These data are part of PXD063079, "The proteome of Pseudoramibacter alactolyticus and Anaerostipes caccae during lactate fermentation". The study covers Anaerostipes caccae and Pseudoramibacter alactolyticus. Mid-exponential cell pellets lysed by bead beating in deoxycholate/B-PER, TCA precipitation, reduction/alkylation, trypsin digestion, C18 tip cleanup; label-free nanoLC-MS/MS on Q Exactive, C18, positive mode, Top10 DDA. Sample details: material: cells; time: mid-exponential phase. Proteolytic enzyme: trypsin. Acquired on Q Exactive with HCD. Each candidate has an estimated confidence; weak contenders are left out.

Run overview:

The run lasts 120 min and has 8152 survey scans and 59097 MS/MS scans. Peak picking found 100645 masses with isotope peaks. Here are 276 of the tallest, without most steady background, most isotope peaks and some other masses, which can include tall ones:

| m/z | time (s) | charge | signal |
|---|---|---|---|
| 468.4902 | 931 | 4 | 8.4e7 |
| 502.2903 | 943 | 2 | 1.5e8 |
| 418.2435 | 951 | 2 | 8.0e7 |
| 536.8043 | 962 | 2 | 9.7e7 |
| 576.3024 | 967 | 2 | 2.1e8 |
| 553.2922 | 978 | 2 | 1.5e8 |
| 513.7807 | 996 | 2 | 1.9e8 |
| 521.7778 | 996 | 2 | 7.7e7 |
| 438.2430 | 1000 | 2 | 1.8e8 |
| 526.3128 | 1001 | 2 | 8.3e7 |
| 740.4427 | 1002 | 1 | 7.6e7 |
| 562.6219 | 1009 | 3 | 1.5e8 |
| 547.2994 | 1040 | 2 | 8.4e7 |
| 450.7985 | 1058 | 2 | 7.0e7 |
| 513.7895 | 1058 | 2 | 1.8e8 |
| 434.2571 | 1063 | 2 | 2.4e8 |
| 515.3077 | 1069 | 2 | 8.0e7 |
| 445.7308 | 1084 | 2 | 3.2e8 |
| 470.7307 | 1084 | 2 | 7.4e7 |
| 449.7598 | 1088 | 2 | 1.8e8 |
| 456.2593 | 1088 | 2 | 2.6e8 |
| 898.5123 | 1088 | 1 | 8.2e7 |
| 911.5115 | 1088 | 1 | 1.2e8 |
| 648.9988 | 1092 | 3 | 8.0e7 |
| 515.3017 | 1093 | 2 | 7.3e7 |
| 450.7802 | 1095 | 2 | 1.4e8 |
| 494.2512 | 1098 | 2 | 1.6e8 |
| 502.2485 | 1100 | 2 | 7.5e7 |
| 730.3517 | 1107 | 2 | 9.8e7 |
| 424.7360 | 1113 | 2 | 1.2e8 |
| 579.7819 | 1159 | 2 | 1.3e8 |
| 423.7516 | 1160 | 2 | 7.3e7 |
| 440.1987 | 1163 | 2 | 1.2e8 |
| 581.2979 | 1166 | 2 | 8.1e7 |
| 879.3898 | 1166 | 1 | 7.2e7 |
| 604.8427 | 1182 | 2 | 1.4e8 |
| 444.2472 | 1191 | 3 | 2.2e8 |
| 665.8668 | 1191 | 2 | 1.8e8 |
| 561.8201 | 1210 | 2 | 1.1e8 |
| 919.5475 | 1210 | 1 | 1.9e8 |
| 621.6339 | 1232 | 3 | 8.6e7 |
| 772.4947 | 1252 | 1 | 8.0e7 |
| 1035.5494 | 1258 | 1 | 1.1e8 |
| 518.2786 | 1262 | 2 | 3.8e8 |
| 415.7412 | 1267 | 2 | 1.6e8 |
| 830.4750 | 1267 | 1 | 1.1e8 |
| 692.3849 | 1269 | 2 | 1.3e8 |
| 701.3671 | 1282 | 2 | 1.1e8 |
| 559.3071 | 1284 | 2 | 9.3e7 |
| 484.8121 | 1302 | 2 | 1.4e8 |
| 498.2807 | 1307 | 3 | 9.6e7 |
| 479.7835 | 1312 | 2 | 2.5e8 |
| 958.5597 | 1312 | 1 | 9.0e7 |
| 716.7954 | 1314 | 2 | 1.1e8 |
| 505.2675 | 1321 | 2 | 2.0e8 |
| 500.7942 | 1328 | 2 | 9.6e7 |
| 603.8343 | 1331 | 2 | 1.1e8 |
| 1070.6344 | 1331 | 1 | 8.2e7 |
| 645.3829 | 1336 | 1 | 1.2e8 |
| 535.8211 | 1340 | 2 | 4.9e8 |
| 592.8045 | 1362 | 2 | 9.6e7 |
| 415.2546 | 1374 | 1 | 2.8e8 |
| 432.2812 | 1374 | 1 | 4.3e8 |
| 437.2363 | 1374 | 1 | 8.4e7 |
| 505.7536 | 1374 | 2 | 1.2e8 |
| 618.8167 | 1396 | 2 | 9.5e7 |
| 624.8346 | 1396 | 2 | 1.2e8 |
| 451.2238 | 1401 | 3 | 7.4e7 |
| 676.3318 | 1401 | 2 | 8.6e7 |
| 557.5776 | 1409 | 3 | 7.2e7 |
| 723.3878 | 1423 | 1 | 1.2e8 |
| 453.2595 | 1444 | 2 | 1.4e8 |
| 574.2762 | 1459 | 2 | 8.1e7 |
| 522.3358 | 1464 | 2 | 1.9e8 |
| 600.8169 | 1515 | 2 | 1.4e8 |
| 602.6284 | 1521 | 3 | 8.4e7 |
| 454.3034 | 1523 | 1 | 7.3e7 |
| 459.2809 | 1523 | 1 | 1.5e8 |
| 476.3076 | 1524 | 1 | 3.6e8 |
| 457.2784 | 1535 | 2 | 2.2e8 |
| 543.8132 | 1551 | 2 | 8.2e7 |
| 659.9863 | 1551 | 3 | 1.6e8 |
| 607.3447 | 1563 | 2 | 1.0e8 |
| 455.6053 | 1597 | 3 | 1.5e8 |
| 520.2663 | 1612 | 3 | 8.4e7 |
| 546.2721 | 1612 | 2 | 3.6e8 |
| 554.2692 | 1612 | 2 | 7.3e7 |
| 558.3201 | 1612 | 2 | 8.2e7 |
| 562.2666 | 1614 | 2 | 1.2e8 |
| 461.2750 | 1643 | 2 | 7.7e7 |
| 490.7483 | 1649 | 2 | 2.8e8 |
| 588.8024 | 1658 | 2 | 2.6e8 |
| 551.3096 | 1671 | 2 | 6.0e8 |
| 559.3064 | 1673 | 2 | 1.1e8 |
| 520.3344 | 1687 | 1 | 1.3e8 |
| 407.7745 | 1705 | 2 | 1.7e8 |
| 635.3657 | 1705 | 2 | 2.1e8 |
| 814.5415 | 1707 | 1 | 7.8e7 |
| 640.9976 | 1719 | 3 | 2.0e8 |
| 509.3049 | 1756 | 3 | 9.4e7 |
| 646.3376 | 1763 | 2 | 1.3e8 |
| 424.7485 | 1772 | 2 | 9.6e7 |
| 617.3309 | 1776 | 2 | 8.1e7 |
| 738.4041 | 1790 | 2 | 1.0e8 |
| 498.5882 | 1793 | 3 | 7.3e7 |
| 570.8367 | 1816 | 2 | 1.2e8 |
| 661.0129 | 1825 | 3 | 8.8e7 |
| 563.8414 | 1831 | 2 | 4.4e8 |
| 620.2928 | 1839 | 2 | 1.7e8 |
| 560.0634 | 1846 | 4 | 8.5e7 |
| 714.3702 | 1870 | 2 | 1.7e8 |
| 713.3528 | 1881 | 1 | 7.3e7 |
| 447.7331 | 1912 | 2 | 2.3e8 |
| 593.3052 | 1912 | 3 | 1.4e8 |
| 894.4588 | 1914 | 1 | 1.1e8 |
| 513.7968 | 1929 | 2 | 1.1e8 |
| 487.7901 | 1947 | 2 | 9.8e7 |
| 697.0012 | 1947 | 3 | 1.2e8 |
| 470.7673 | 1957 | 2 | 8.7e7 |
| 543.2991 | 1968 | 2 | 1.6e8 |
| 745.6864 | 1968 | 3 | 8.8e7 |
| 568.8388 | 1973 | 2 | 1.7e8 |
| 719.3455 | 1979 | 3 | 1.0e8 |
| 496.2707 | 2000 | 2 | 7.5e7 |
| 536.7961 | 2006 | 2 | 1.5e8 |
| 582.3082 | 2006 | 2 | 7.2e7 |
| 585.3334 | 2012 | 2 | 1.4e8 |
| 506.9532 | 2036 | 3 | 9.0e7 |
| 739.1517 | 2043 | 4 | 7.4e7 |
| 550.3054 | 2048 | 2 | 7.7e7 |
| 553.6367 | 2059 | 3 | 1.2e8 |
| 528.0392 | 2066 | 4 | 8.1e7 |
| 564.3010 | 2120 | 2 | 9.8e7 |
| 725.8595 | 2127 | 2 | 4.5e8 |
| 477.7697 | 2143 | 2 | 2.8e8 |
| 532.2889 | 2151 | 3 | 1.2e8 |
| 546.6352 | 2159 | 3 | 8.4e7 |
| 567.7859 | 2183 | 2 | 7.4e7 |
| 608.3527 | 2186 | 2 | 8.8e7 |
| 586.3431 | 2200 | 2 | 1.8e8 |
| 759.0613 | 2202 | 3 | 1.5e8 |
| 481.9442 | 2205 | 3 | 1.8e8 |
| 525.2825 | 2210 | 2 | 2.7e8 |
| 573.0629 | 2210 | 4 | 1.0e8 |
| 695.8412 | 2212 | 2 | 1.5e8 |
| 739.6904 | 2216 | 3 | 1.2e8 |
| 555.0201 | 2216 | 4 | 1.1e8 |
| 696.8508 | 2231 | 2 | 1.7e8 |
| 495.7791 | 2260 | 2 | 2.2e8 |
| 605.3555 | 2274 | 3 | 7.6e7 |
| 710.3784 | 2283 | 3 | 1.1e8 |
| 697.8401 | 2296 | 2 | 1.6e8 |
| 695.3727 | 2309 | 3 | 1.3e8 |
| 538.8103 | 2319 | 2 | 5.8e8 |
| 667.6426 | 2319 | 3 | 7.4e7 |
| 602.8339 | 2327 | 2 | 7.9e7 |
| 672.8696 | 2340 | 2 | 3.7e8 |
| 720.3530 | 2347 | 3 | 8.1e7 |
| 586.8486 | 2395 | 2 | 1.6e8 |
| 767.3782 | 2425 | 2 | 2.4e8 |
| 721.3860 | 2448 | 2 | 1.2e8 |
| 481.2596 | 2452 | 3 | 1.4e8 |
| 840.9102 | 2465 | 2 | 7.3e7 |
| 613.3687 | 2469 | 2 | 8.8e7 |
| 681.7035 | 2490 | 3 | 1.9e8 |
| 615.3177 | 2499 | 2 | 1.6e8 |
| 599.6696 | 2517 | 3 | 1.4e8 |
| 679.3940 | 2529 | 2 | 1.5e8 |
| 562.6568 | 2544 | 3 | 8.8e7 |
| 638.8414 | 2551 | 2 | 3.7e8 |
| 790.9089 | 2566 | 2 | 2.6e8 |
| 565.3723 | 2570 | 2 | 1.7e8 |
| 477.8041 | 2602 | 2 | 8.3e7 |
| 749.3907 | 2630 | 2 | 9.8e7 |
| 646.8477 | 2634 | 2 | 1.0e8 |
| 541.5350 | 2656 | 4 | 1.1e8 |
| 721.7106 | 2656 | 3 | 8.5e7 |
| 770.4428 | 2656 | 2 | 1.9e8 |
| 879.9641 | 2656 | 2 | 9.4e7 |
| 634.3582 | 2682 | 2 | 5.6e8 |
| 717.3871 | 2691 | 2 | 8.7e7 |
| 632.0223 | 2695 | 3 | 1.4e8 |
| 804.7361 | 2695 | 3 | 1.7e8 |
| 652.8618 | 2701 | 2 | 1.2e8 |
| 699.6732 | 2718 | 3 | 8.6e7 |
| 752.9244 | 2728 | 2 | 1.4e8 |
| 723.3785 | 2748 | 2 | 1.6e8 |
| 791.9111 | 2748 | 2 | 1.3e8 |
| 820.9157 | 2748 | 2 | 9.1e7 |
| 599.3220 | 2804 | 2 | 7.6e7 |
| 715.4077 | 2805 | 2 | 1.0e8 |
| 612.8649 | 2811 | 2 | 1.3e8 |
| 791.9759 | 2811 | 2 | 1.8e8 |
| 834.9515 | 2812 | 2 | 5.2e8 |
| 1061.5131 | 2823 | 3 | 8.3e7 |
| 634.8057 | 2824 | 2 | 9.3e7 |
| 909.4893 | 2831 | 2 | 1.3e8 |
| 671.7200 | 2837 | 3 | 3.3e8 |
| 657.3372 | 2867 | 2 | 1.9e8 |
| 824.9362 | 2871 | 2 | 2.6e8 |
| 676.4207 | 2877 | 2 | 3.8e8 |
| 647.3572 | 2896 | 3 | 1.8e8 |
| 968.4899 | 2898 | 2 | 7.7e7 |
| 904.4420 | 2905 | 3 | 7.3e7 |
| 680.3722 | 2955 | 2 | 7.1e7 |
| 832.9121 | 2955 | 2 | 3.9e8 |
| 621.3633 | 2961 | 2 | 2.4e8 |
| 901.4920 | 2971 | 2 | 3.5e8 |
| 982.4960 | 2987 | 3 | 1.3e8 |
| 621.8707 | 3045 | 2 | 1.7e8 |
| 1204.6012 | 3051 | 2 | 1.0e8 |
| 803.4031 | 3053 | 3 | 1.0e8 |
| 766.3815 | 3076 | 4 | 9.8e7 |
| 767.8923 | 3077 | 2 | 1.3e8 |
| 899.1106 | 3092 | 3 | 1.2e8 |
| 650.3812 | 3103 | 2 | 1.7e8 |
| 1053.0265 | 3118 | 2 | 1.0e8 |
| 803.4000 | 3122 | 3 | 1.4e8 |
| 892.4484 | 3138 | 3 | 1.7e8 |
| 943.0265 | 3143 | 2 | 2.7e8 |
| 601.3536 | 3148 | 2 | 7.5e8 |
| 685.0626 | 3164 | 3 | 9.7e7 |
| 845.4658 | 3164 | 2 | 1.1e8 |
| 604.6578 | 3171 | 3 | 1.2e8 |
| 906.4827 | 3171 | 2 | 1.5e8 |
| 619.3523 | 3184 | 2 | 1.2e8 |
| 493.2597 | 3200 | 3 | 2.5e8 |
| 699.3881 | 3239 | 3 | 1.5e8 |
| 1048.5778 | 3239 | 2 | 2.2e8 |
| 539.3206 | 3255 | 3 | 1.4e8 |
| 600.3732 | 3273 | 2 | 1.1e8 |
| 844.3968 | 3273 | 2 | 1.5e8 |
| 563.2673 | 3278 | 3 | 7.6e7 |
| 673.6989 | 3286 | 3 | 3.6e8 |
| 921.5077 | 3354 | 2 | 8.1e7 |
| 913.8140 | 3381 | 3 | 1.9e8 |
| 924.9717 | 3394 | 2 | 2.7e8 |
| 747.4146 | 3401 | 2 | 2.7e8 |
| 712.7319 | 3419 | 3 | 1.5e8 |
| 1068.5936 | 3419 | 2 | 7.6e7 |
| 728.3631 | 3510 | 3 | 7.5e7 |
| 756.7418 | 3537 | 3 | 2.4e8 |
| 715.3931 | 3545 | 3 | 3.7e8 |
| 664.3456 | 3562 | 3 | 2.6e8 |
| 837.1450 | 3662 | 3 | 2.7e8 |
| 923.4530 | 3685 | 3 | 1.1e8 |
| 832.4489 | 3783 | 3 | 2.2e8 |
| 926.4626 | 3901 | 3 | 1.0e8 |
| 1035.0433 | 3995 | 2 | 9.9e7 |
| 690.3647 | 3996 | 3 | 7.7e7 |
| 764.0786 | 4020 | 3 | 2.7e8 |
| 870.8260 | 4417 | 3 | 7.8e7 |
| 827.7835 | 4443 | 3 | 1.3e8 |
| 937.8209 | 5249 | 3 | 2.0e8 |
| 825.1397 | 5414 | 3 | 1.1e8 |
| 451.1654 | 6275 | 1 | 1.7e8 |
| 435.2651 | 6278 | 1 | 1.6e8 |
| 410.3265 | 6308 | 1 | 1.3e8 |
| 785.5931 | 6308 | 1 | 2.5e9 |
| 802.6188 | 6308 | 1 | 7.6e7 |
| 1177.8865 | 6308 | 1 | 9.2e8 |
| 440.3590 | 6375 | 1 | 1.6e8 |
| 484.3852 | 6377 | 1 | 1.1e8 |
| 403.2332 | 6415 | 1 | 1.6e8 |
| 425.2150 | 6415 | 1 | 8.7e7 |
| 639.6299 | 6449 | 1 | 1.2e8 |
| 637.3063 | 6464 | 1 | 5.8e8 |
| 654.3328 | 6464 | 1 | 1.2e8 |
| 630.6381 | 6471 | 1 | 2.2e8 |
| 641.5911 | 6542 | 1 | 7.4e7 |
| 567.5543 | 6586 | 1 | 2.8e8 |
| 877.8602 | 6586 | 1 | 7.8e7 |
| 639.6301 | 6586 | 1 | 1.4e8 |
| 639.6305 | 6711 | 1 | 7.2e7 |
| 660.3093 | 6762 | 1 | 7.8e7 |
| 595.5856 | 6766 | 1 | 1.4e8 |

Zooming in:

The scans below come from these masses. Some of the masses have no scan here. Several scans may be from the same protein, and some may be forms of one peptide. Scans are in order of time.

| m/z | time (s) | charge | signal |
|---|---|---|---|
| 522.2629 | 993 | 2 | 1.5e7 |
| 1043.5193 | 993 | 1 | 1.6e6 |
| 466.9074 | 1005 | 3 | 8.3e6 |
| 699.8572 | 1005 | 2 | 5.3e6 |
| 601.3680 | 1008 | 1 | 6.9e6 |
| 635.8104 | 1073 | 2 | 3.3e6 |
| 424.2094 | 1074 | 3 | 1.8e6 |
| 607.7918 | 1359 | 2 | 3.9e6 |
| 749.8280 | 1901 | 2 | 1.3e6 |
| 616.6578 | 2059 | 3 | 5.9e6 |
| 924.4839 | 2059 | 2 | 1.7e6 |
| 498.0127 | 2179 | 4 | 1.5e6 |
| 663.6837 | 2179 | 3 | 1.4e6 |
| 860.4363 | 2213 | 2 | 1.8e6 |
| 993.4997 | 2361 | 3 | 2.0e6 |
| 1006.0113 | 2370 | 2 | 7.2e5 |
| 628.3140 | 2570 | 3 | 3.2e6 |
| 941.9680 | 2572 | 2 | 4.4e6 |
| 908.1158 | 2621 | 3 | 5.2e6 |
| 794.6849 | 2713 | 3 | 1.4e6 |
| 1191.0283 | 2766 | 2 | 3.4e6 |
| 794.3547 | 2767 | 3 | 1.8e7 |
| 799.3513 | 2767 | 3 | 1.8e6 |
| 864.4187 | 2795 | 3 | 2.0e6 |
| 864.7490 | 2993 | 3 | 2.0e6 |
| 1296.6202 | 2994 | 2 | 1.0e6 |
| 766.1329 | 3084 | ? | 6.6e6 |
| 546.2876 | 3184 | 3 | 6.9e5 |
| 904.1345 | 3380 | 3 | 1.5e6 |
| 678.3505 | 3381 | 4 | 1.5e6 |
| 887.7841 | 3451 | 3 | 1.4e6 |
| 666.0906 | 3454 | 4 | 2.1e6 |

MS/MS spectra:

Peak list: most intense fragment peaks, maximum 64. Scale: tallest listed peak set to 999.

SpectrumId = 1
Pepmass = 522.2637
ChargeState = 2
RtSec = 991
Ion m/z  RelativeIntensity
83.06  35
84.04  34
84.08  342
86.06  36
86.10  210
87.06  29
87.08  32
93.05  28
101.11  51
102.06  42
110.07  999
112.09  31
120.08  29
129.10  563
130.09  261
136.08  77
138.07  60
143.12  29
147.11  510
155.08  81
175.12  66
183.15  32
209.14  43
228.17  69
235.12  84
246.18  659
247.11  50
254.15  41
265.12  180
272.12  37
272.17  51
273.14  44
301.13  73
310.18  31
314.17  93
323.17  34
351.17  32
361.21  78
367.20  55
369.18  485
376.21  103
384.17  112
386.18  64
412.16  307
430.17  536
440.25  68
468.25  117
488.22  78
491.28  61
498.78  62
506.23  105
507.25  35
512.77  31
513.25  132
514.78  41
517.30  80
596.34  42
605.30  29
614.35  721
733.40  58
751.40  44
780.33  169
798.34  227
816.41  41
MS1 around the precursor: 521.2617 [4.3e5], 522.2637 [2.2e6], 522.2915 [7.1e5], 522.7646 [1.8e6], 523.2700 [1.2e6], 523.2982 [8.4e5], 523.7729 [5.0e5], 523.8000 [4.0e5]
Likeliest peptide: EYHPGVDVK (99%)
Peak identities: 110.07 = imm H, 614.35 = y6+, 246.18 = y2+, 129.10 = y1-H2O+, 430.17 = b3+, 147.11 = y1+, 369.18 = internal-PGVD, 84.08 = imm K-NH3, 412.16 = b3-H2O+, 130.09 = y1-NH3+, 798.34 = b7+, 265.12 = a2+, 780.33 = b7-H2O+, 513.25 = parent-H2O++, 468.25 = internal-PGVDV, 376.21 = y7++, 314.17 = internal-VDV, 235.12 = internal-HP, 155.08 = internal-PG, 517.30 = y5+, 361.21 = y3+, 136.08 = imm Y, 301.13 = internal-YH, 228.17 = y2-H2O+, 733.40 = y7-H2O+, 367.20 = y7-H2O++, 101.11 = imm K, 273.14 = internal-YH-CO, 596.34 = y6-H2O+, 102.06 = a1+, 254.15 = internal-PGV, 272.12 = internal-GVD, 84.04 = imm E-H2O

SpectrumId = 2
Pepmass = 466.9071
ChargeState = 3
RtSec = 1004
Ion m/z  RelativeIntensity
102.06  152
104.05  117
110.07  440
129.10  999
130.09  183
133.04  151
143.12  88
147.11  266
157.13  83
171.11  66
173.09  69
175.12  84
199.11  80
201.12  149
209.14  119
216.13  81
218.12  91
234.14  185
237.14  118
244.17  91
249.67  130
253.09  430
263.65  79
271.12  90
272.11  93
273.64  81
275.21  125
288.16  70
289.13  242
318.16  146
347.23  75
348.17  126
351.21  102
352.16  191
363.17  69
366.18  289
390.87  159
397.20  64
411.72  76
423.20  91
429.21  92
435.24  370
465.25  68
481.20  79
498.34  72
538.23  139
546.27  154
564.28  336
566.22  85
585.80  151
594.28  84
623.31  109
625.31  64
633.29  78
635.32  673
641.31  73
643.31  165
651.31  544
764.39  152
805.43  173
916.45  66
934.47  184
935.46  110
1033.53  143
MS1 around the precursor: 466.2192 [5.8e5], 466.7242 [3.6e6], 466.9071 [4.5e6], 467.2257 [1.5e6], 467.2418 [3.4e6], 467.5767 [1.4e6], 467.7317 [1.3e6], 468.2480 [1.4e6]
Likeliest peptide: IDHVEGLAEC[Carbamidomethyl]KK (99%)
Peak identities: 129.10 = y1-H2O+, 635.32 = y5+, 651.31 = b6+, 110.07 = imm H, 253.09 = internal-DH, 435.24 = y3+, 564.28 = y4+, 366.18 = b3+, 147.11 = y1+, 289.13 = internal-C[Carbamidomethyl]K, 352.16 = internal-DHV, 934.47 = y8+, 130.09 = y1-NH3+, 805.43 = y7+, 643.31 = y11++, 390.87 = y10+++, 546.27 = y4-H2O+, 102.06 = imm E, 764.39 = b7+, 585.80 = y10++, 133.04 = imm C(cam), 201.12 = a2+, 318.16 = y5++, 1033.53 = y9+, 348.17 = b3-H2O+, 275.21 = y2+, 209.14 = internal-HV-CO, 237.14 = internal-HV, 423.20 = internal-HVEG, 218.12 = y3++, 143.12 = internal-GL-CO, 594.28 = b5+, 273.64 = y4-H2O++, 481.20 = internal-DHVE, 633.29 = b6-H2O+, 465.25 = b4+, 171.11 = internal-GL, 916.45 = y8-H2O+

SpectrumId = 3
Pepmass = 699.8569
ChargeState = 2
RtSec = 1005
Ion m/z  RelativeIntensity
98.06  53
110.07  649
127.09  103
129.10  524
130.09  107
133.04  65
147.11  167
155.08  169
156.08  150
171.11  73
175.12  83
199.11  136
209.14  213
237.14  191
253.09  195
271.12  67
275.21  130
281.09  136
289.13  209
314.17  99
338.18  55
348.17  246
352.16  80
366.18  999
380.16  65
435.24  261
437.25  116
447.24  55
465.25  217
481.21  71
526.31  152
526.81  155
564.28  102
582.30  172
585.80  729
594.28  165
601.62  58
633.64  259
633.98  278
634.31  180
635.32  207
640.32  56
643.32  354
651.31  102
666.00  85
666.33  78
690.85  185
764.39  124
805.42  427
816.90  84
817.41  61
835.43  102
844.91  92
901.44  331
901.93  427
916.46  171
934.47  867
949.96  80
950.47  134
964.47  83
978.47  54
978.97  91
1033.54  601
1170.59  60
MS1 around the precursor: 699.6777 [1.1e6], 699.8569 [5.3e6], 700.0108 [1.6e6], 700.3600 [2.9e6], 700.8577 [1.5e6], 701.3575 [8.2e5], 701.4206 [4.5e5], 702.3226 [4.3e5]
The same neutral mass as scan 2, at another charge and at about the same time. Shared peaks include that scan's y3+, y4+, y5+, y7+, y8+, y9+, y10++ and y11++.
Likeliest peptide: IDHVEGLAEC[Carbamidomethyl]KK (99%)
Peak identities: 366.18 = b3+, 934.47 = y8+, 585.80 = y10++, 110.07 = imm H, 1033.54 = y9+, 129.10 = y1-H2O+, 805.42 = y7+, 643.32 = y11++, 435.24 = y3+, 348.17 = b3-H2O+, 465.25 = b4+, 209.14 = internal-HV-CO, 289.13 = internal-C[Carbamidomethyl]K, 635.32 = y5+, 253.09 = internal-DH, 237.14 = internal-HV, 690.85 = parent-H2O++, 634.31 = y11-H2O++, 916.46 = y8-H2O+, 147.11 = y1+, 594.28 = b5+, 275.21 = y2+, 764.39 = b7+, 437.25 = a4+, 130.09 = y1-NH3+, 564.28 = y4+, 651.31 = b6+, 835.43 = b8+, 314.17 = internal-LAE, 964.47 = b9+, 352.16 = internal-DHV, 171.11 = internal-GL, 481.21 = internal-DHVE, 133.04 = imm C(cam), 817.41 = b8-H2O+, 1170.59 = y10+, 447.24 = b4-H2O+, 338.18 = a3+

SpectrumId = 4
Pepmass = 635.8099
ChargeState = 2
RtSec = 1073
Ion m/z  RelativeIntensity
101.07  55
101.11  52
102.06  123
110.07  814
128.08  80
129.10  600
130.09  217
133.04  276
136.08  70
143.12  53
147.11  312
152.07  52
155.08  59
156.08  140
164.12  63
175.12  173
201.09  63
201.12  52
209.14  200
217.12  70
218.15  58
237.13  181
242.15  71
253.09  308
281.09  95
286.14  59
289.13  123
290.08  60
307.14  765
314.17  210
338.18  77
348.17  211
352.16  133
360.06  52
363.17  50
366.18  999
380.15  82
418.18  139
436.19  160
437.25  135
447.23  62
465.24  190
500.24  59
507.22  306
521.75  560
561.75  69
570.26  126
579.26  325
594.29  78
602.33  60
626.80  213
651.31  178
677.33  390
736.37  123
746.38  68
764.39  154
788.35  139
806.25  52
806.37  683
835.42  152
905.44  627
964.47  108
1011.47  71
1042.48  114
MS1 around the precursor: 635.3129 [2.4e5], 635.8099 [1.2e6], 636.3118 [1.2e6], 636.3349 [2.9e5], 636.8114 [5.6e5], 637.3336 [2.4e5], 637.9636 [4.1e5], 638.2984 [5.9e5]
Compared with scan 3, this peptide measures about 128.09 Da lighter. The peaks in common include that scan's b3+, b4+, b5+, b6+, b7+, b8+, b9+ and y1+. Shifted by that mass: scan 3's y3+ to 307.14 (y2+ here), y4+ to 436.19 (y3+ here), y5+ to 507.22 (y4+ here), y7+ to 677.33 (y6+ here), y8+ to 806.37 (y7+ here).
Likeliest peptide: IDHVEGLAEC[Carbamidomethyl]K (99%)
Peak identities: 366.18 = b3+, 110.07 = imm H, 307.14 = y2+, 806.37 = y7+, 905.44 = y8+, 129.10 = y1-H2O+, 521.75 = y9++, 677.33 = y6+, 579.26 = y10++, 147.11 = y1+, 253.09 = internal-DH, 507.22 = y4+, 133.04 = imm C(cam), 130.09 = y1-NH3+, 626.80 = parent-H2O++, 348.17 = b3-H2O+, 314.17 = internal-LAE, 209.14 = internal-HV-CO, 465.24 = b4+, 237.13 = internal-HV, 651.31 = b6+, 436.19 = y3+, 764.39 = b7+, 835.42 = b8+, 788.35 = y7-H2O+, 418.18 = y3-H2O+, 437.25 = a4+, 352.16 = internal-DHV, 570.26 = y10-H2O++, 102.06 = imm E, 289.13 = y2-H2O+, 964.47 = b9+, 594.29 = b5+, 338.18 = a3+, 242.15 = internal-GLA, 746.38 = b7-H2O+, 201.09 = internal-AE, 447.23 = b4-H2O+, 290.08 = internal-EC[Carbamidomethyl], 101.11 = imm K, 201.12 = a2+

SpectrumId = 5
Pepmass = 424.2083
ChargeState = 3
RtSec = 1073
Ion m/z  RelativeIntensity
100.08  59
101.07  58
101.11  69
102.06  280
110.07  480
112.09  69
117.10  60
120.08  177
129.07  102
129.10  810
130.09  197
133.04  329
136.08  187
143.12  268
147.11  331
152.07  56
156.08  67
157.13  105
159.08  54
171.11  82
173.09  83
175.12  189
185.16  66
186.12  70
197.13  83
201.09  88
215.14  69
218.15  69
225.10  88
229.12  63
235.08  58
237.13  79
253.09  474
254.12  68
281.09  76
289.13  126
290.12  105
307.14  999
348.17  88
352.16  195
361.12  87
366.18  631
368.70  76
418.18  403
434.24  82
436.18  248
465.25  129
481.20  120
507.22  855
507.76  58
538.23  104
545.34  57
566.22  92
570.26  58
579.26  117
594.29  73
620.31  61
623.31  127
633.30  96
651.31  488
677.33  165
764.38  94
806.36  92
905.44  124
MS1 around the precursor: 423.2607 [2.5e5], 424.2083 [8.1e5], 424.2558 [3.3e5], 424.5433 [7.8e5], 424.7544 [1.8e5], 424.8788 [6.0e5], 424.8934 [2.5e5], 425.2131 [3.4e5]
Same neutral mass as scan 4, in a different charge state and at about the same time. Shared peaks include that scan's y1+, y2+, y3+, y4+, y6+, y7+, y8+ and y10++.
Likeliest peptide: IDHVEGLAEC[Carbamidomethyl]K (99%)
Peak identities: 307.14 = y2+, 507.22 = y4+, 129.10 = y1-H2O+, 366.18 = b3+, 651.31 = b6+, 110.07 = imm H, 253.09 = internal-DH, 418.18 = y3-H2O+, 147.11 = y1+, 133.04 = imm C(cam), 102.06 = imm E, 143.12 = internal-GL-CO, 436.18 = y3+, 130.09 = y1-NH3+, 352.16 = internal-DHV, 677.33 = y6+, 465.25 = b4+, 623.31 = a6+, 289.13 = y2-H2O+, 905.44 = y8+, 579.26 = y10++, 290.12 = y2-NH3+, 633.30 = b6-H2O+, 764.38 = b7+, 806.36 = y7+, 348.17 = b3-H2O+, 225.10 = internal-DH-CO, 201.09 = internal-AE, 361.12 = internal-AEC[Carbamidomethyl], 173.09 = internal-AE-CO, 171.11 = internal-GL, 237.13 = internal-HV, 594.29 = b5+, 101.11 = imm K, 254.12 = y4++, 229.12 = b2+, 620.31 = y5+, 570.26 = y10-H2O++

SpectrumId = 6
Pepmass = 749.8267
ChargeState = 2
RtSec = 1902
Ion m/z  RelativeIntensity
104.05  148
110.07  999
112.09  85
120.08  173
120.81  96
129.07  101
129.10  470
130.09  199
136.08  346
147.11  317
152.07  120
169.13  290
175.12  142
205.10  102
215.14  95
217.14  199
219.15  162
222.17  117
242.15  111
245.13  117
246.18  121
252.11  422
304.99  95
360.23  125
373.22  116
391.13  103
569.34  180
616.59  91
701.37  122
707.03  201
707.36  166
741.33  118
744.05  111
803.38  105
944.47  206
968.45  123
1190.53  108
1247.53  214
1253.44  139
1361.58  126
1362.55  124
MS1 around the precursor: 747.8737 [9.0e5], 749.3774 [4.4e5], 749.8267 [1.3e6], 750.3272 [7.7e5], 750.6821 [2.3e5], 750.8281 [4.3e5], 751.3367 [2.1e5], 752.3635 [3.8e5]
Likeliest peptide: HNYFDMNEAMVK (70%)
Peak identities: 110.07 = imm H, 129.10 = y1-H2O+, 252.11 = b2+, 136.08 = imm Y, 147.11 = y1+, 1247.53 = y10+, 130.09 = y1-NH3+, 120.08 = imm F, 104.05 = imm M, 1361.58 = y11+, 246.18 = y2+

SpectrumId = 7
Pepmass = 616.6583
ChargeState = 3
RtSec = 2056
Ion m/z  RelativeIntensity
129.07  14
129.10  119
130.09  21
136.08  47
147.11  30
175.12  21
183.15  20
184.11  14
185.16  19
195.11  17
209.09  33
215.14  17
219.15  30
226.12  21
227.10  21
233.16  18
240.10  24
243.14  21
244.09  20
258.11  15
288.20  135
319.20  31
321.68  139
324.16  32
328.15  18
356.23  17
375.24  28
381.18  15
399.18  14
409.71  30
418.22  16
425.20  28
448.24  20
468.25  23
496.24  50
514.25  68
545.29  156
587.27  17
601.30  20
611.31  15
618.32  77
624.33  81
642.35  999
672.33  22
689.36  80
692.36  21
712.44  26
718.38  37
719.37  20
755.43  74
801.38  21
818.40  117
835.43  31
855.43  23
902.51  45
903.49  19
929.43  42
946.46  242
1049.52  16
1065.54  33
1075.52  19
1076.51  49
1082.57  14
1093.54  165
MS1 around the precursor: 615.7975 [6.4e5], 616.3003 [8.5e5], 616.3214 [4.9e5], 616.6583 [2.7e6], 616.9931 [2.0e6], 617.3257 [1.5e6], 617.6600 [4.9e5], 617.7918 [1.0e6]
Likeliest peptide: KFVNEAEQFIPPETAK (99%)
Peak identities: 642.35 = y6+, 946.46 = b8+, 1093.54 = b9+, 545.29 = y5+, 321.68 = y6++, 129.10 = y1-H2O+, 818.40 = b7+, 624.33 = y6-H2O+, 689.36 = b6+, 618.32 = b5+, 755.43 = y7+, 496.24 = internal-PPETA, 1076.51 = b9-NH3+, 902.51 = y8+, 929.43 = b8-NH3+, 209.09 = internal-PE-H2O, 1065.54 = a9+, 324.16 = internal-PPE, 319.20 = y3+, 409.71 = b7++, 147.11 = y1+, 375.24 = b3+, 425.20 = internal-PPET, 240.10 = internal-EQ-H2O, 672.33 = b6-NH3+, 692.36 = b12-NH3++, 130.09 = y1-NH3+, 227.10 = internal-PE, 801.38 = b7-NH3+, 244.09 = internal-NE, 448.24 = y4+, 601.30 = b5-NH3+, 1075.52 = b9-H2O+, 328.15 = internal-PET, 195.11 = internal-PP, 258.11 = internal-EQ

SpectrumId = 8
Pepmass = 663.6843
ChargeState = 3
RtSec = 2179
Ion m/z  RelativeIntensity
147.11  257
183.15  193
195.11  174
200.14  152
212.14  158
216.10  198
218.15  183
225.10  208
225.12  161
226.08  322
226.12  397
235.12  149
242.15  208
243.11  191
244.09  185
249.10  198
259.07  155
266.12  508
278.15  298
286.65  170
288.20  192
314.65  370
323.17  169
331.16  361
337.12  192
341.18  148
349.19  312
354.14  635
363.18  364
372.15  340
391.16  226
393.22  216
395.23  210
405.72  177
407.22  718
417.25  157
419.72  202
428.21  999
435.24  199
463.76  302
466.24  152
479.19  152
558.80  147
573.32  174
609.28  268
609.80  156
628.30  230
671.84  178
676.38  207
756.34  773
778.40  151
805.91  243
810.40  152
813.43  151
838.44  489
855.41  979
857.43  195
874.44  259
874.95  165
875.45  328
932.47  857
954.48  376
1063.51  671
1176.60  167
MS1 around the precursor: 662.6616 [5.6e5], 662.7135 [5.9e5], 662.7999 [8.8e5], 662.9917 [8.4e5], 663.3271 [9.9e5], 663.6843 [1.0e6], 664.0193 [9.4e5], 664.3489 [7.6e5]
Likeliest peptide: LQHSPLHLMGPMMVQAAK (99%)
Peak identities: 932.47 = y9+, 407.22 = b7++, 1063.51 = y10+, 875.45 = y8+, 463.76 = b8++, 874.44 = y16++, 147.11 = y1+, 805.91 = y15++, 242.15 = b2+, 676.38 = b6+, 435.24 = internal-HSPL, 218.15 = y2+, 671.84 = b12++, 1176.60 = y11+, 225.12 = b2-NH3+, 417.25 = y4+, 466.24 = b4+, 200.14 = y2-H2O+, 778.40 = y7+, 813.43 = b7+

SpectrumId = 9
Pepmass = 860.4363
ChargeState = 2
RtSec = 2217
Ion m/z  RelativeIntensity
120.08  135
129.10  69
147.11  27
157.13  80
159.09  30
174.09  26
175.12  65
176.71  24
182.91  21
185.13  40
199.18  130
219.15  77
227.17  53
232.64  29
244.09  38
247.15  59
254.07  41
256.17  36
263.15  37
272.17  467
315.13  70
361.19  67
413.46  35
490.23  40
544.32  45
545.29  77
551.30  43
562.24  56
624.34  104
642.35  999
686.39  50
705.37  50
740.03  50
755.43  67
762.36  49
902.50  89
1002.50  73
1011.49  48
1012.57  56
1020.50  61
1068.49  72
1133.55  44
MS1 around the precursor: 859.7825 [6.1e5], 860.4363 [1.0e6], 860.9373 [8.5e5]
Against scan 7, the neutral mass is about 128.10 Da lighter. Recurring here: scan 7's y1+, y5+, y6+, y7+ and y8+. Moved by the same mass: scan 7's b3+ to 247.15 (b2+ here), b5+ to 490.23 (b4+ here).
Likeliest peptide: FVNEAEQFIPPETAK (99%)
Peak identities: 642.35 = y6+, 120.08 = imm F, 624.34 = y6-H2O+, 902.50 = y8+, 545.29 = y5+, 219.15 = a2+, 315.13 = internal-NEA, 129.10 = y1-H2O+, 361.19 = b3+, 755.43 = y7+, 247.15 = b2+, 490.23 = b4+, 244.09 = internal-NE, 147.11 = y1+

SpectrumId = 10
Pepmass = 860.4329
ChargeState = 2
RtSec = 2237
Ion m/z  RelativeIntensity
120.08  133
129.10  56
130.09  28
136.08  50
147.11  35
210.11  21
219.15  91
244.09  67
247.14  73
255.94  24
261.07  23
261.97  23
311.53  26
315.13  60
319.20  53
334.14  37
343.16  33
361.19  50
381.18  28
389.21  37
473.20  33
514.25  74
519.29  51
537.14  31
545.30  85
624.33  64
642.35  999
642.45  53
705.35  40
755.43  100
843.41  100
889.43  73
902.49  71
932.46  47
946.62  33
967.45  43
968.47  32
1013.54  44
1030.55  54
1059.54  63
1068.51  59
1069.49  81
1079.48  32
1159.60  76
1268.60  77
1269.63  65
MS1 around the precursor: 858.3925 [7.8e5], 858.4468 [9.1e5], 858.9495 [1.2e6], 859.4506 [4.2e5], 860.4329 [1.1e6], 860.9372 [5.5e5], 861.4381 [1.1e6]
The same precursor as scan 9 and at about the same time. Shared peaks include that scan's b2+, b3+, y1+, y5+, y6+, y7+ and y8+.
Likeliest peptide: FVNEAEQFIPPETAK (99%)
Peak identities: 642.35 = y6+, 120.08 = imm F, 755.43 = y7+, 219.15 = a2+, 545.30 = y5+, 1159.60 = y10+, 247.14 = b2+, 902.49 = y8+, 244.09 = internal-NE, 624.33 = y6-H2O+, 315.13 = internal-NEA, 129.10 = y1-H2O+, 1030.55 = y9+, 319.20 = y3+, 361.19 = b3+, 1013.54 = y9-NH3+, 147.11 = y1+, 473.20 = b4-NH3+, 343.16 = internal-VNE, 130.09 = y1-NH3+

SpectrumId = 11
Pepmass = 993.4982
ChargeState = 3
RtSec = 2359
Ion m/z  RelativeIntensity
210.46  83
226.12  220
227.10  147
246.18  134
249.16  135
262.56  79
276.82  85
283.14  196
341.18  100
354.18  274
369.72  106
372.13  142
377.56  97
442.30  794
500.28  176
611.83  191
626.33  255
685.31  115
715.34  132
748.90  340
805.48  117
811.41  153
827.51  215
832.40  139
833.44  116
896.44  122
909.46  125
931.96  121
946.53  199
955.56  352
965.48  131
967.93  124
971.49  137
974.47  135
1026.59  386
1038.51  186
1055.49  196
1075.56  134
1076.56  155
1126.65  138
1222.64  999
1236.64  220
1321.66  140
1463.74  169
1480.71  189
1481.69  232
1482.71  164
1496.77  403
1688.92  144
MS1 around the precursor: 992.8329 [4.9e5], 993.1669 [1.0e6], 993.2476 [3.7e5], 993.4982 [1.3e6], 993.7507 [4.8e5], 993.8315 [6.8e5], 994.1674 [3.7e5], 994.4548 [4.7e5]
Likeliest peptide: AGKKN[Deamidated]GYLIEGMGC[Carbamidomethyl]PGGC[Carbamidomethyl]VAGAGTNIPVVK isolated at M+2 (90%)
Peak identities: 442.30 = y4+, 1496.77 = y16+, 1026.59 = y11+, 955.56 = y10+, 748.90 = y16++, 827.51 = y8+, 946.53 = b9+, 1480.71 = b14+, 500.28 = b5+, 372.13 = internal-GC[Carbamidomethyl]PG, 246.18 = y2+, 833.44 = b8+

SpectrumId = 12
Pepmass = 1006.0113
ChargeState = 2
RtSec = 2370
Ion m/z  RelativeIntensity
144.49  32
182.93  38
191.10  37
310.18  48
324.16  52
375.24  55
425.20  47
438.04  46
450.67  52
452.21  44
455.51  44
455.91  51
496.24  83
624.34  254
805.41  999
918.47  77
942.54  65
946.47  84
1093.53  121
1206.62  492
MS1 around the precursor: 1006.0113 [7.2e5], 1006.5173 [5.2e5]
Relative to scan 7, this peptide measures about 163.05 Da heavier. Shared peaks include that scan's b3+, b8+ and b9+. Shifted by that mass: scan 7's y6+ to 805.41 (y7+ here).
Likeliest peptide: KFVNEAEQFIPPETAKY (90%)
Peak identities: 805.41 = y7+, 1206.62 = b10+, 624.34 = internal-PPETAK, 1093.53 = b9+, 946.47 = b8+, 496.24 = internal-PPETA, 918.47 = a8+, 375.24 = b3+, 324.16 = internal-PPE, 310.18 = y2+, 425.20 = internal-PPET

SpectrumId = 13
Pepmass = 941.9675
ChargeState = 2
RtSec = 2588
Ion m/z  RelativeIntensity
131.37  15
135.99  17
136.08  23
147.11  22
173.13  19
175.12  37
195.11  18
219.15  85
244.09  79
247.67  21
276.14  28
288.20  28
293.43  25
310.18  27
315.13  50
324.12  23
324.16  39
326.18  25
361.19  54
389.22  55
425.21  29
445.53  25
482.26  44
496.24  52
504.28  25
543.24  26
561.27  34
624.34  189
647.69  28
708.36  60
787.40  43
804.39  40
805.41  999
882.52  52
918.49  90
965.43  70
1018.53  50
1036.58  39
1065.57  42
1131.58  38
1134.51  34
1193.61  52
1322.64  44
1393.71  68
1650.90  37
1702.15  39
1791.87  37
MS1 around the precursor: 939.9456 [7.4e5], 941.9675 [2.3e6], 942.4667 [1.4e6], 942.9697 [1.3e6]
Against scan 12, this peptide measures about 128.09 Da lighter. Shared peaks include scan 12's y2+ and y7+. Shifted by that mass: scan 12's b9+ to 965.43 (b8+ here).
Likeliest peptide: FVNEAEQFIPPETAKY (99%)
Peak identities: 805.41 = y7+, 624.34 = internal-PPETAK, 918.49 = y8+, 219.15 = a2+, 244.09 = internal-NE, 965.43 = b8+, 1393.71 = y12+, 708.36 = y6+, 389.22 = internal-QFI, 361.19 = b3+, 496.24 = internal-PPETA, 1193.61 = y10+, 315.13 = internal-NEA, 1322.64 = y11+, 482.26 = y4+, 787.40 = y7-H2O+, 1065.57 = y9+, 324.16 = internal-PPE, 561.27 = b5+, 276.14 = internal-QF, 310.18 = y2+, 136.08 = imm Y, 195.11 = internal-PP

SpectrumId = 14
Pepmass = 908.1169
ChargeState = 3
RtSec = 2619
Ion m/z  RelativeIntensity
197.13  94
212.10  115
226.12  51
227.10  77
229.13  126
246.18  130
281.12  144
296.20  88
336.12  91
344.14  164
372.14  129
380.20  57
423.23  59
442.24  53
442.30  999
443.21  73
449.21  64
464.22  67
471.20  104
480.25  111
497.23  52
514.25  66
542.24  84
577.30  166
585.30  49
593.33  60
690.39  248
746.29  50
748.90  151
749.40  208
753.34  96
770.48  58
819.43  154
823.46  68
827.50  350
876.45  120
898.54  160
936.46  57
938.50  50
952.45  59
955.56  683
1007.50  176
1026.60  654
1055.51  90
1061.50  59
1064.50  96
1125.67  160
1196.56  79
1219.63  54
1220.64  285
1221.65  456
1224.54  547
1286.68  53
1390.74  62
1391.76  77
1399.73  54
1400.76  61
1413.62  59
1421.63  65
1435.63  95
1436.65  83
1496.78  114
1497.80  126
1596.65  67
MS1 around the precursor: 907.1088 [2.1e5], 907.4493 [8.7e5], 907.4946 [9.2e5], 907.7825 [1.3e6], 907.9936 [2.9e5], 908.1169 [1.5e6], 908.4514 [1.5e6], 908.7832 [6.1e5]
Likeliest peptide: KN[Deamidated]GYLIEGMGC[Carbamidomethyl]PGGC[Carbamidomethyl]VAGAGTNIPVVK isolated at M+2 (90%)
Peak identities: 442.30 = y4+, 955.56 = y10+, 1026.60 = y11+, 1224.54 = b11+, 827.50 = y8+, 690.39 = b6+, 749.40 = y16++ isotope, 1007.50 = b9+, 577.30 = b5+, 898.54 = y9+, 1125.67 = y12+, 819.43 = b7+, 748.90 = y16++, 246.18 = y2+, 372.14 = internal-GC[Carbamidomethyl]PG, 876.45 = b8+, 212.10 = internal-PGG, 1496.78 = y16+, 471.20 = internal-PGGC[Carbamidomethyl]V, 1064.50 = b10+, 1435.63 = b14+, 197.13 = internal-PV, 336.12 = internal-N[Deamidated]GY, 296.20 = internal-PVV, 542.24 = internal-PGGC[Carbamidomethyl]VA, 227.10 = b2-NH3+, 464.22 = b4+, 449.21 = internal-N[Deamidated]GYL, 770.48 = y7+, 1399.73 = y15+, 226.12 = b2-H2O+

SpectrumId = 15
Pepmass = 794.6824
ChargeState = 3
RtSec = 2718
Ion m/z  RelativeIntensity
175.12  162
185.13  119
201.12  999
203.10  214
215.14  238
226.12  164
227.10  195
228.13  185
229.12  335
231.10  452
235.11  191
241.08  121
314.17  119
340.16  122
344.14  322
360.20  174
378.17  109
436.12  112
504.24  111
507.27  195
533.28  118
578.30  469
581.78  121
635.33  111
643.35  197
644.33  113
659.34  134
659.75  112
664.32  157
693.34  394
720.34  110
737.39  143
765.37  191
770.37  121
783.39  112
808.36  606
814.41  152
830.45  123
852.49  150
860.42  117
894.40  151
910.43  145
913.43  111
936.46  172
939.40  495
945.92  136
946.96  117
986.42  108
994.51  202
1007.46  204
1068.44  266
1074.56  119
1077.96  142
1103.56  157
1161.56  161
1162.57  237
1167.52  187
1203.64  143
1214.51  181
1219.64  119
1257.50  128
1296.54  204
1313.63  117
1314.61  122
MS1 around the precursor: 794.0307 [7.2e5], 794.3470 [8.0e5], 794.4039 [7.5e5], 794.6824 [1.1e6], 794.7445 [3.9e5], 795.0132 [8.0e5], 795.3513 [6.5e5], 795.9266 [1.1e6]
Likeliest peptide: DIDFSTYDKEVEMN[Deamidated]DAFGAGR isolated at M+1 (85%)
Peak identities: 201.12 = a2+, 808.36 = y8+, 939.40 = y9+, 578.30 = y6+, 693.34 = y7+, 229.12 = b2+, 344.14 = b3+, 1068.44 = y10+, 1296.54 = y12+, 507.27 = y5+, 235.11 = internal-FS, 1167.52 = y11+, 1214.51 = b10+, 360.20 = y4+, 175.12 = y1+, 945.92 = y17++

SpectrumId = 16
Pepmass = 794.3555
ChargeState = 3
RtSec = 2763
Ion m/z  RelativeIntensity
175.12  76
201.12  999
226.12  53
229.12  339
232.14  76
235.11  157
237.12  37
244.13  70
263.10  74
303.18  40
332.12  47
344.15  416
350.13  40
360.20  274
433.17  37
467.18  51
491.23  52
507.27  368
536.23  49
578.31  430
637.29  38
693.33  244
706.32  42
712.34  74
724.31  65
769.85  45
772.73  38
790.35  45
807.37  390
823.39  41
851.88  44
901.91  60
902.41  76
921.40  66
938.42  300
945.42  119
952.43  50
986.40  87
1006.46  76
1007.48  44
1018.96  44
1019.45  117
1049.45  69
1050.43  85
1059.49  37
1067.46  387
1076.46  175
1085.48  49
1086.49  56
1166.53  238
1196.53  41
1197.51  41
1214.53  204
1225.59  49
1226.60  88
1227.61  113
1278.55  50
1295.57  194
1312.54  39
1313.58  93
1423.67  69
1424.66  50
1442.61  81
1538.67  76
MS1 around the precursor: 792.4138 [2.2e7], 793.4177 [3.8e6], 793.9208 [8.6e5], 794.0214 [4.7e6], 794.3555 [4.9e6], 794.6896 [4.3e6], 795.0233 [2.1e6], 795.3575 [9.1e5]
Likeliest peptide: DIDFSTYDKEVEMNDAFGAGR isolated at M+1 (99%)
Peak identities: 201.12 = a2+, 578.31 = y6+, 344.15 = b3+, 807.37 = y8+, 1067.46 = y10+, 507.27 = y5+, 229.12 = b2+, 938.42 = y9+, 360.20 = y4+, 693.33 = y7+, 1166.53 = y11+, 1214.53 = b10+, 1295.57 = y12+, 1076.46 = y19++, 235.11 = internal-FS, 945.42 = y17++, 1313.58 = b11+, 1050.43 = y10-NH3+, 902.41 = y16++ isotope, 232.14 = y2+, 175.12 = y1+, 712.34 = y13++, 263.10 = internal-DF, 244.13 = internal-DK, 1049.45 = y10-H2O+, 1423.67 = y13+, 901.91 = y16++, 1086.49 = b9+ isotope, 467.18 = internal-STYD, 1278.55 = y12-NH3+, 1085.48 = b9+, 536.23 = internal-YDKE, 332.12 = internal-DFS-H2O, 769.85 = y14++, 790.35 = y8-NH3+, 1018.96 = y18++, 303.18 = y3+, 350.13 = internal-DFS

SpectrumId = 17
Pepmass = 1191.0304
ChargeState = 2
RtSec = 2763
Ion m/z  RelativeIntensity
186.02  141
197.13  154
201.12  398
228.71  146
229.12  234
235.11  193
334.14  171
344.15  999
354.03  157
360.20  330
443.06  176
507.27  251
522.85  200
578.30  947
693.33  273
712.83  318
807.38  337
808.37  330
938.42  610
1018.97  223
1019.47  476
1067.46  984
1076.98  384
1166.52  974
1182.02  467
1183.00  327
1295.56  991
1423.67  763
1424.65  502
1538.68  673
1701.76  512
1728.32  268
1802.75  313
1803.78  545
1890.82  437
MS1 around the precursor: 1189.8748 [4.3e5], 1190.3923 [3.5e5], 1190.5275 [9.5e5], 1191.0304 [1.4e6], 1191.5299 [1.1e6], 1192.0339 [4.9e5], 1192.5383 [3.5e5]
Likeliest peptide: DIDFSTYDKEVEMNDAFGAGR isolated at M+1 (99%)
Peak identities: 344.15 = b3+, 1295.56 = y12+, 1067.46 = y10+, 1166.52 = y11+, 578.30 = y6+, 1423.67 = y13+, 1538.68 = y14+, 938.42 = y9+, 1701.76 = y15+, 1424.65 = b12-H2O+, 1019.47 = y18++ isotope, 1182.02 = parent-NH3++, 201.12 = a2+, 807.38 = y8+, 360.20 = y4+, 1802.75 = b15+, 693.33 = y7+, 507.27 = y5+, 229.12 = b2+, 1018.97 = y18++, 235.11 = internal-FS, 334.14 = internal-DAF

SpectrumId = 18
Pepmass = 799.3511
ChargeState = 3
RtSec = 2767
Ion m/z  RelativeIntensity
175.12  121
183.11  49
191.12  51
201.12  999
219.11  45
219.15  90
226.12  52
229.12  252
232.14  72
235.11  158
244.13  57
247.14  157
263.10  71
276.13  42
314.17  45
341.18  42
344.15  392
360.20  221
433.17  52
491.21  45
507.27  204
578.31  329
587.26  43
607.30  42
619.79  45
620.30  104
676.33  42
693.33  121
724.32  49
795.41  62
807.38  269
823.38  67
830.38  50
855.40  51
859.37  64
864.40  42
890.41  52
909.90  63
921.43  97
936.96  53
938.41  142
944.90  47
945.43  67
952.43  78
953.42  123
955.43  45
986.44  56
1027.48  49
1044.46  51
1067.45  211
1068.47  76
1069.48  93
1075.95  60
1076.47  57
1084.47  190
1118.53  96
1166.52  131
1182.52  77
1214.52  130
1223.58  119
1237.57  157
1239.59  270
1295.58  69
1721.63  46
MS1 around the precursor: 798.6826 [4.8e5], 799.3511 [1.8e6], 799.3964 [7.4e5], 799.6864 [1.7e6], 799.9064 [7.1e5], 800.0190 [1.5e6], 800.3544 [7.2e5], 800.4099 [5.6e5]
Likeliest peptide: DIDFSTYDKEVEM[Oxidation]NDAFGAGR (99%)
Peak identities: 201.12 = a2+, 344.15 = b3+, 578.31 = y6+, 807.38 = y8+, 229.12 = b2+, 360.20 = y4+, 507.27 = y5+, 1084.47 = y19++, 235.11 = internal-FS, 1214.52 = b10+, 953.42 = y17++, 693.33 = y7+, 175.12 = y1+, 921.43 = y17-CH4SO++, 1118.53 = y11-CH4SO+, 1182.52 = y11+, 232.14 = y2+, 263.10 = internal-DF, 1295.58 = b11-H2O+, 859.37 = y15++, 909.90 = y16++, 1075.95 = y19-NH3++, 244.13 = internal-DK, 191.12 = internal-AF-CO, 944.90 = y17-NH3++, 219.11 = internal-AF, 491.21 = b4+, 276.13 = internal-AFG

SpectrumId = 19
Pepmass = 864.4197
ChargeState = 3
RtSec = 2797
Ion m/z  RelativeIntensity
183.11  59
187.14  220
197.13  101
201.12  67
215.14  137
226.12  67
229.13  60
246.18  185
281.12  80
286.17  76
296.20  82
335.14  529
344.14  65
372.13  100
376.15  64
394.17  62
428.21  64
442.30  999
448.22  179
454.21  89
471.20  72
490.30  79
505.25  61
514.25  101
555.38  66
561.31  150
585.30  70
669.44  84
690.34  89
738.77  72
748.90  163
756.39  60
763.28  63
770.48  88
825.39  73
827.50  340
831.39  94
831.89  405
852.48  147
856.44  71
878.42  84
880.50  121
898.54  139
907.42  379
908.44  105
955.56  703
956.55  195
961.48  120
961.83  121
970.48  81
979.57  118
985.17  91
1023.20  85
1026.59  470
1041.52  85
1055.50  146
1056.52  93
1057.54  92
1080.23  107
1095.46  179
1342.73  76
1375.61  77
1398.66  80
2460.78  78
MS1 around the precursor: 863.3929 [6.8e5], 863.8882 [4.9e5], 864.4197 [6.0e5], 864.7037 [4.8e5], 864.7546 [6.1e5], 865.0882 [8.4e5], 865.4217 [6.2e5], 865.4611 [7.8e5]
Likeliest peptide: NGYLIEGMGC[Carbamidomethyl]PGGC[Carbamidomethyl]VAGAGTNIPVVK (99%)
Peak identities: 442.30 = y4+, 955.56 = y10+, 335.14 = b3+, 1026.59 = y11+, 827.50 = y8+, 246.18 = y2+, 448.22 = b4+, 1095.46 = b10+, 748.90 = y16++, 561.31 = b5+, 898.54 = y9+, 197.13 = internal-PV, 372.13 = internal-GC[Carbamidomethyl]PG, 690.34 = b6+, 770.48 = y7+, 878.42 = b8+, 669.44 = y6+, 296.20 = internal-PVV, 1342.73 = y14+, 471.20 = internal-PGGC[Carbamidomethyl]V, 555.38 = y5+

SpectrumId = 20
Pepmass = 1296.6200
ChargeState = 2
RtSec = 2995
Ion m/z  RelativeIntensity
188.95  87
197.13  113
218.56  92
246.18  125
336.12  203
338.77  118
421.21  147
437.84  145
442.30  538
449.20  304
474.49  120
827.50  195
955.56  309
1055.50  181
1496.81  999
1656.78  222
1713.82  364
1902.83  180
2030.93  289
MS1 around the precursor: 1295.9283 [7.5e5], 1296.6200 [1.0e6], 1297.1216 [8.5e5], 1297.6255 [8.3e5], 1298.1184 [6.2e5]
Against scan 19, this peptide measures about 0.99 Da heavier. Recurring here: that scan's y2+, y4+, y8+ and y10+. Moved by the same mass: that scan's b3+ to 336.12, b4+ to 449.20.
Likeliest peptide: N[Deamidated]GYLIEGMGC[Carbamidomethyl]PGGC[Carbamidomethyl]VAGAGTNIPVVK (90%)
Peak identities: 1496.81 = y16+, 442.30 = y4+, 1713.82 = y18+, 955.56 = y10+, 449.20 = b4+, 2030.93 = y21+, 336.12 = b3+, 827.50 = y8+, 421.21 = a4+, 246.18 = y2+, 197.13 = internal-PV

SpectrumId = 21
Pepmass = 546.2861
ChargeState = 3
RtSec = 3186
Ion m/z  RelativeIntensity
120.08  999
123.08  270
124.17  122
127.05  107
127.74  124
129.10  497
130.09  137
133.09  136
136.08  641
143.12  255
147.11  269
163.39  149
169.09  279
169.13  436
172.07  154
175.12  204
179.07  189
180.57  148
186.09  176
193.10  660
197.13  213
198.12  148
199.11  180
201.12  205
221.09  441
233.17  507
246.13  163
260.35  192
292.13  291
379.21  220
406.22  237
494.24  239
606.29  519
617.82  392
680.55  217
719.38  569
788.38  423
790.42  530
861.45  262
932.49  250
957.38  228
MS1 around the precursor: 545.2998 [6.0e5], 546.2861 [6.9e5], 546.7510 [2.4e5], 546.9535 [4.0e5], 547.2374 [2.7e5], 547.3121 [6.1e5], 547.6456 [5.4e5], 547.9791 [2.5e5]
Likeliest peptide: GYAVASGVAAAIEAC[Carbamidomethyl]VK (99%)
Peak identities: 193.10 = a2+, 136.08 = imm Y, 719.38 = y6+, 790.42 = y7+, 606.29 = b7+, 129.10 = y1-H2O+, 221.09 = b2+, 292.13 = b3+, 147.11 = y1+, 861.45 = y8+, 932.49 = y9+, 406.22 = y3+, 130.09 = y1-NH3+

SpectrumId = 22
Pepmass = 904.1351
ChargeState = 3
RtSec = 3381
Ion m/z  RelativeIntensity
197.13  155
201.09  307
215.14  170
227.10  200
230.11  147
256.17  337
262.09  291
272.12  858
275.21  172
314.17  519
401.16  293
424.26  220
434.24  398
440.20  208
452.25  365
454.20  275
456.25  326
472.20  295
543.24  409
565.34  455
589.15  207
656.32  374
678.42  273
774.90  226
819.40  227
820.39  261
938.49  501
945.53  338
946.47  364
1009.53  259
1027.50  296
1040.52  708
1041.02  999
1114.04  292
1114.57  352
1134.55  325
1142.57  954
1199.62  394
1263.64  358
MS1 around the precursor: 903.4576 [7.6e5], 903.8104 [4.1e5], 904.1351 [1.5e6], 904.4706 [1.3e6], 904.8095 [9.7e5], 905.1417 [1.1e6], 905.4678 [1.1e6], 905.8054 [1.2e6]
Likeliest peptide: ALELGFTSVMLDASRDPFEENIKK (90%)
Peak identities: 1041.02 = b19++ isotope, 1142.57 = y20++, 1040.52 = b19++, 314.17 = b3+, 946.47 = y16++, 1263.64 = y22++, 1114.04 = y19++, 774.90 = y13++, 275.21 = y2+

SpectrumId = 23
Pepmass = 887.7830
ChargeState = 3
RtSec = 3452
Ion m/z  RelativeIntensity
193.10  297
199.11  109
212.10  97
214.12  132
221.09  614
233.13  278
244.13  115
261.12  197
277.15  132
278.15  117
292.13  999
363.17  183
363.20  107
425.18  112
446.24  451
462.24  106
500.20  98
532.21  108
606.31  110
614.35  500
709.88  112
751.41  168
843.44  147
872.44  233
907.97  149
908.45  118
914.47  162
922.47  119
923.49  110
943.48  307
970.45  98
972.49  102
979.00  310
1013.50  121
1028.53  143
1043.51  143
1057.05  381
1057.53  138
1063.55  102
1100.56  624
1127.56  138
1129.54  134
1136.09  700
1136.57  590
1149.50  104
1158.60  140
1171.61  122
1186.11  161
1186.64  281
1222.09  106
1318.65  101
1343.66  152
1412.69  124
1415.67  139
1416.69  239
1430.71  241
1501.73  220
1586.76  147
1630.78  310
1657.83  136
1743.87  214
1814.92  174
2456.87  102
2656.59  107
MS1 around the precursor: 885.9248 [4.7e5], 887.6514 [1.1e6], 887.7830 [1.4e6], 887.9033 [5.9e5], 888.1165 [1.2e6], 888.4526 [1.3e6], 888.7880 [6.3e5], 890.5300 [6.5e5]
Compared with scan 21, the neutral mass is about 1024.49 Da heavier. Recurring here: that scan's b2+ and b3+. Moved by the same mass: that scan's y1+ to 1171.61 (y10+ here), y3+ to 1430.71 (y12+ here), y6+ to 1743.87 (y15+ here), y7+ to 1814.92 (y16+ here).
Likeliest peptide: GYAVASGVAAAIEAC[Carbamidomethyl]VKEYHPGVDVK (99%)
Peak identities: 292.13 = b3+, 1136.09 = y22++, 1100.56 = y21++, 221.09 = b2+, 614.35 = y6+, 1057.05 = y20++, 979.00 = y18++, 1630.78 = y14+, 943.48 = y17++, 193.10 = a2+, 1430.71 = y12+, 872.44 = y15++, 1501.73 = y13+, 1743.87 = y15+, 1814.92 = y16+, 751.41 = y7+, 914.47 = y8+, 907.97 = y16++, 1028.53 = y19++, 1043.51 = y9+, 1127.56 = y22-NH3++, 214.12 = internal-AAA, 1412.69 = y12-H2O+, 1171.61 = y10+, 244.13 = internal-SGV, 462.24 = b5+

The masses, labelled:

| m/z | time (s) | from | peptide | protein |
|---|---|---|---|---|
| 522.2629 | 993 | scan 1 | EYHPGVDVK | 4Fe-4S binding domain protein (B0MJ46) |
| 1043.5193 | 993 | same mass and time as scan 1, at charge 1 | EYHPGVDVK | 4Fe-4S binding domain protein (B0MJ46) |
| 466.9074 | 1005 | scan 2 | IDHVEGLAEC[Carbamidomethyl]KK | 4Fe-4S binding domain protein (B0MJ46) |
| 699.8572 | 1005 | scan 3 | IDHVEGLAEC[Carbamidomethyl]KK | 4Fe-4S binding domain protein (B0MJ46) |
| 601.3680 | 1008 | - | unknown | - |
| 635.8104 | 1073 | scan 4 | IDHVEGLAEC[Carbamidomethyl]K | 4Fe-4S binding domain protein (B0MJ46) |
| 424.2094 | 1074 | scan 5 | IDHVEGLAEC[Carbamidomethyl]K | 4Fe-4S binding domain protein (B0MJ46) |
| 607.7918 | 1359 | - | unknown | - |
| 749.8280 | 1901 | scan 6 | HNYFDMNEAMVK (uncertain) | Ketose-bisphosphate aldolase (B0MA91), if the peptide is right |
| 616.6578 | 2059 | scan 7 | KFVNEAEQFIPPETAK | 4Fe-4S binding domain protein (B0MJ46) |
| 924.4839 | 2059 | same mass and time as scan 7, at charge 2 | KFVNEAEQFIPPETAK | 4Fe-4S binding domain protein (B0MJ46) |
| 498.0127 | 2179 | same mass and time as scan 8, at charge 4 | LQHSPLHLMGPMMVQAAK | Ketose-bisphosphate aldolase (B0MA91) |
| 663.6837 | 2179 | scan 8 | LQHSPLHLMGPMMVQAAK | Ketose-bisphosphate aldolase (B0MA91) |
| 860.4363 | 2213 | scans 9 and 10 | FVNEAEQFIPPETAK | 4Fe-4S binding domain protein (B0MJ46) |
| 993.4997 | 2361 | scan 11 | AGKKN[Deamidated]GYLIEGMGC[Carbamidomethyl]PGGC[Carbamidomethyl]VAGAGTNIPVVK isolated at M+2 | 4Fe-4S binding domain protein (B0MJ46) |
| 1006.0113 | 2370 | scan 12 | KFVNEAEQFIPPETAKY | 4Fe-4S binding domain protein (B0MJ46) |
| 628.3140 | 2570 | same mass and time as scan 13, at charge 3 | FVNEAEQFIPPETAKY | 4Fe-4S binding domain protein (B0MJ46) |
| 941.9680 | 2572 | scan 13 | FVNEAEQFIPPETAKY | 4Fe-4S binding domain protein (B0MJ46) |
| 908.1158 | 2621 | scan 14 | KN[Deamidated]GYLIEGMGC[Carbamidomethyl]PGGC[Carbamidomethyl]VAGAGTNIPVVK isolated at M+2 | 4Fe-4S binding domain protein (B0MJ46) |
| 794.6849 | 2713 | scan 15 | DIDFSTYDKEVEMN[Deamidated]DAFGAGR isolated at M+1 | 4Fe-4S binding domain protein (B0MJ46) |
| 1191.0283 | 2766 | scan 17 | DIDFSTYDKEVEMNDAFGAGR isolated at M+1 | 4Fe-4S binding domain protein (B0MJ46) |
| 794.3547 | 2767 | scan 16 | DIDFSTYDKEVEMNDAFGAGR isolated at M+1 | 4Fe-4S binding domain protein (B0MJ46) |
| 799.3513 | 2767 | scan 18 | DIDFSTYDKEVEM[Oxidation]NDAFGAGR | 4Fe-4S binding domain protein (B0MJ46) |
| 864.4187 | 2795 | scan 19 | NGYLIEGMGC[Carbamidomethyl]PGGC[Carbamidomethyl]VAGAGTNIPVVK | 4Fe-4S binding domain protein (B0MJ46) |
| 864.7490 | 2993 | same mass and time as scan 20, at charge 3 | N[Deamidated]GYLIEGMGC[Carbamidomethyl]PGGC[Carbamidomethyl]VAGAGTNIPVVK | 4Fe-4S binding domain protein (B0MJ46) |
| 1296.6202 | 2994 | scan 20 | N[Deamidated]GYLIEGMGC[Carbamidomethyl]PGGC[Carbamidomethyl]VAGAGTNIPVVK | 4Fe-4S binding domain protein (B0MJ46) |
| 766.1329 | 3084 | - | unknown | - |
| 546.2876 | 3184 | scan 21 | GYAVASGVAAAIEAC[Carbamidomethyl]VK | 4Fe-4S binding domain protein (B0MJ46) |
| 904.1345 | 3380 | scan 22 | ALELGFTSVMLDASRDPFEENIKK | Ketose-bisphosphate aldolase (B0MA91) |
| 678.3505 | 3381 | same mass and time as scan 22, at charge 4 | ALELGFTSVMLDASRDPFEENIKK | Ketose-bisphosphate aldolase (B0MA91) |
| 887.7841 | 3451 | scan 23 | GYAVASGVAAAIEAC[Carbamidomethyl]VKEYHPGVDVK | 4Fe-4S binding domain protein (B0MJ46) |
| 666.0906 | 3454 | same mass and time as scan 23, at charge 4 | GYAVASGVAAAIEAC[Carbamidomethyl]VKEYHPGVDVK | 4Fe-4S binding domain protein (B0MJ46) |

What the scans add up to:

- Scans 1, 2, 3, 4, 5, 7, 9, 10, 11, 12, 13, 14, 15, 16, 17, 18, 19, 20, 21 and 23: 13 peptides of 4Fe-4S binding domain protein (ANACAC_03651, B0MJ46, Anaerostipes caccae). These scans cover residues 378-436, 443-472 and 479-495 of its 495 residues.
- Scans 8 and 22: 2 peptides of Ketose-bisphosphate aldolase (ANACAC_00466, B0MA91, Anaerostipes caccae). These scans cover residues 54-71 and 93-116 of its 278 residues. Scan 6 may belong here too.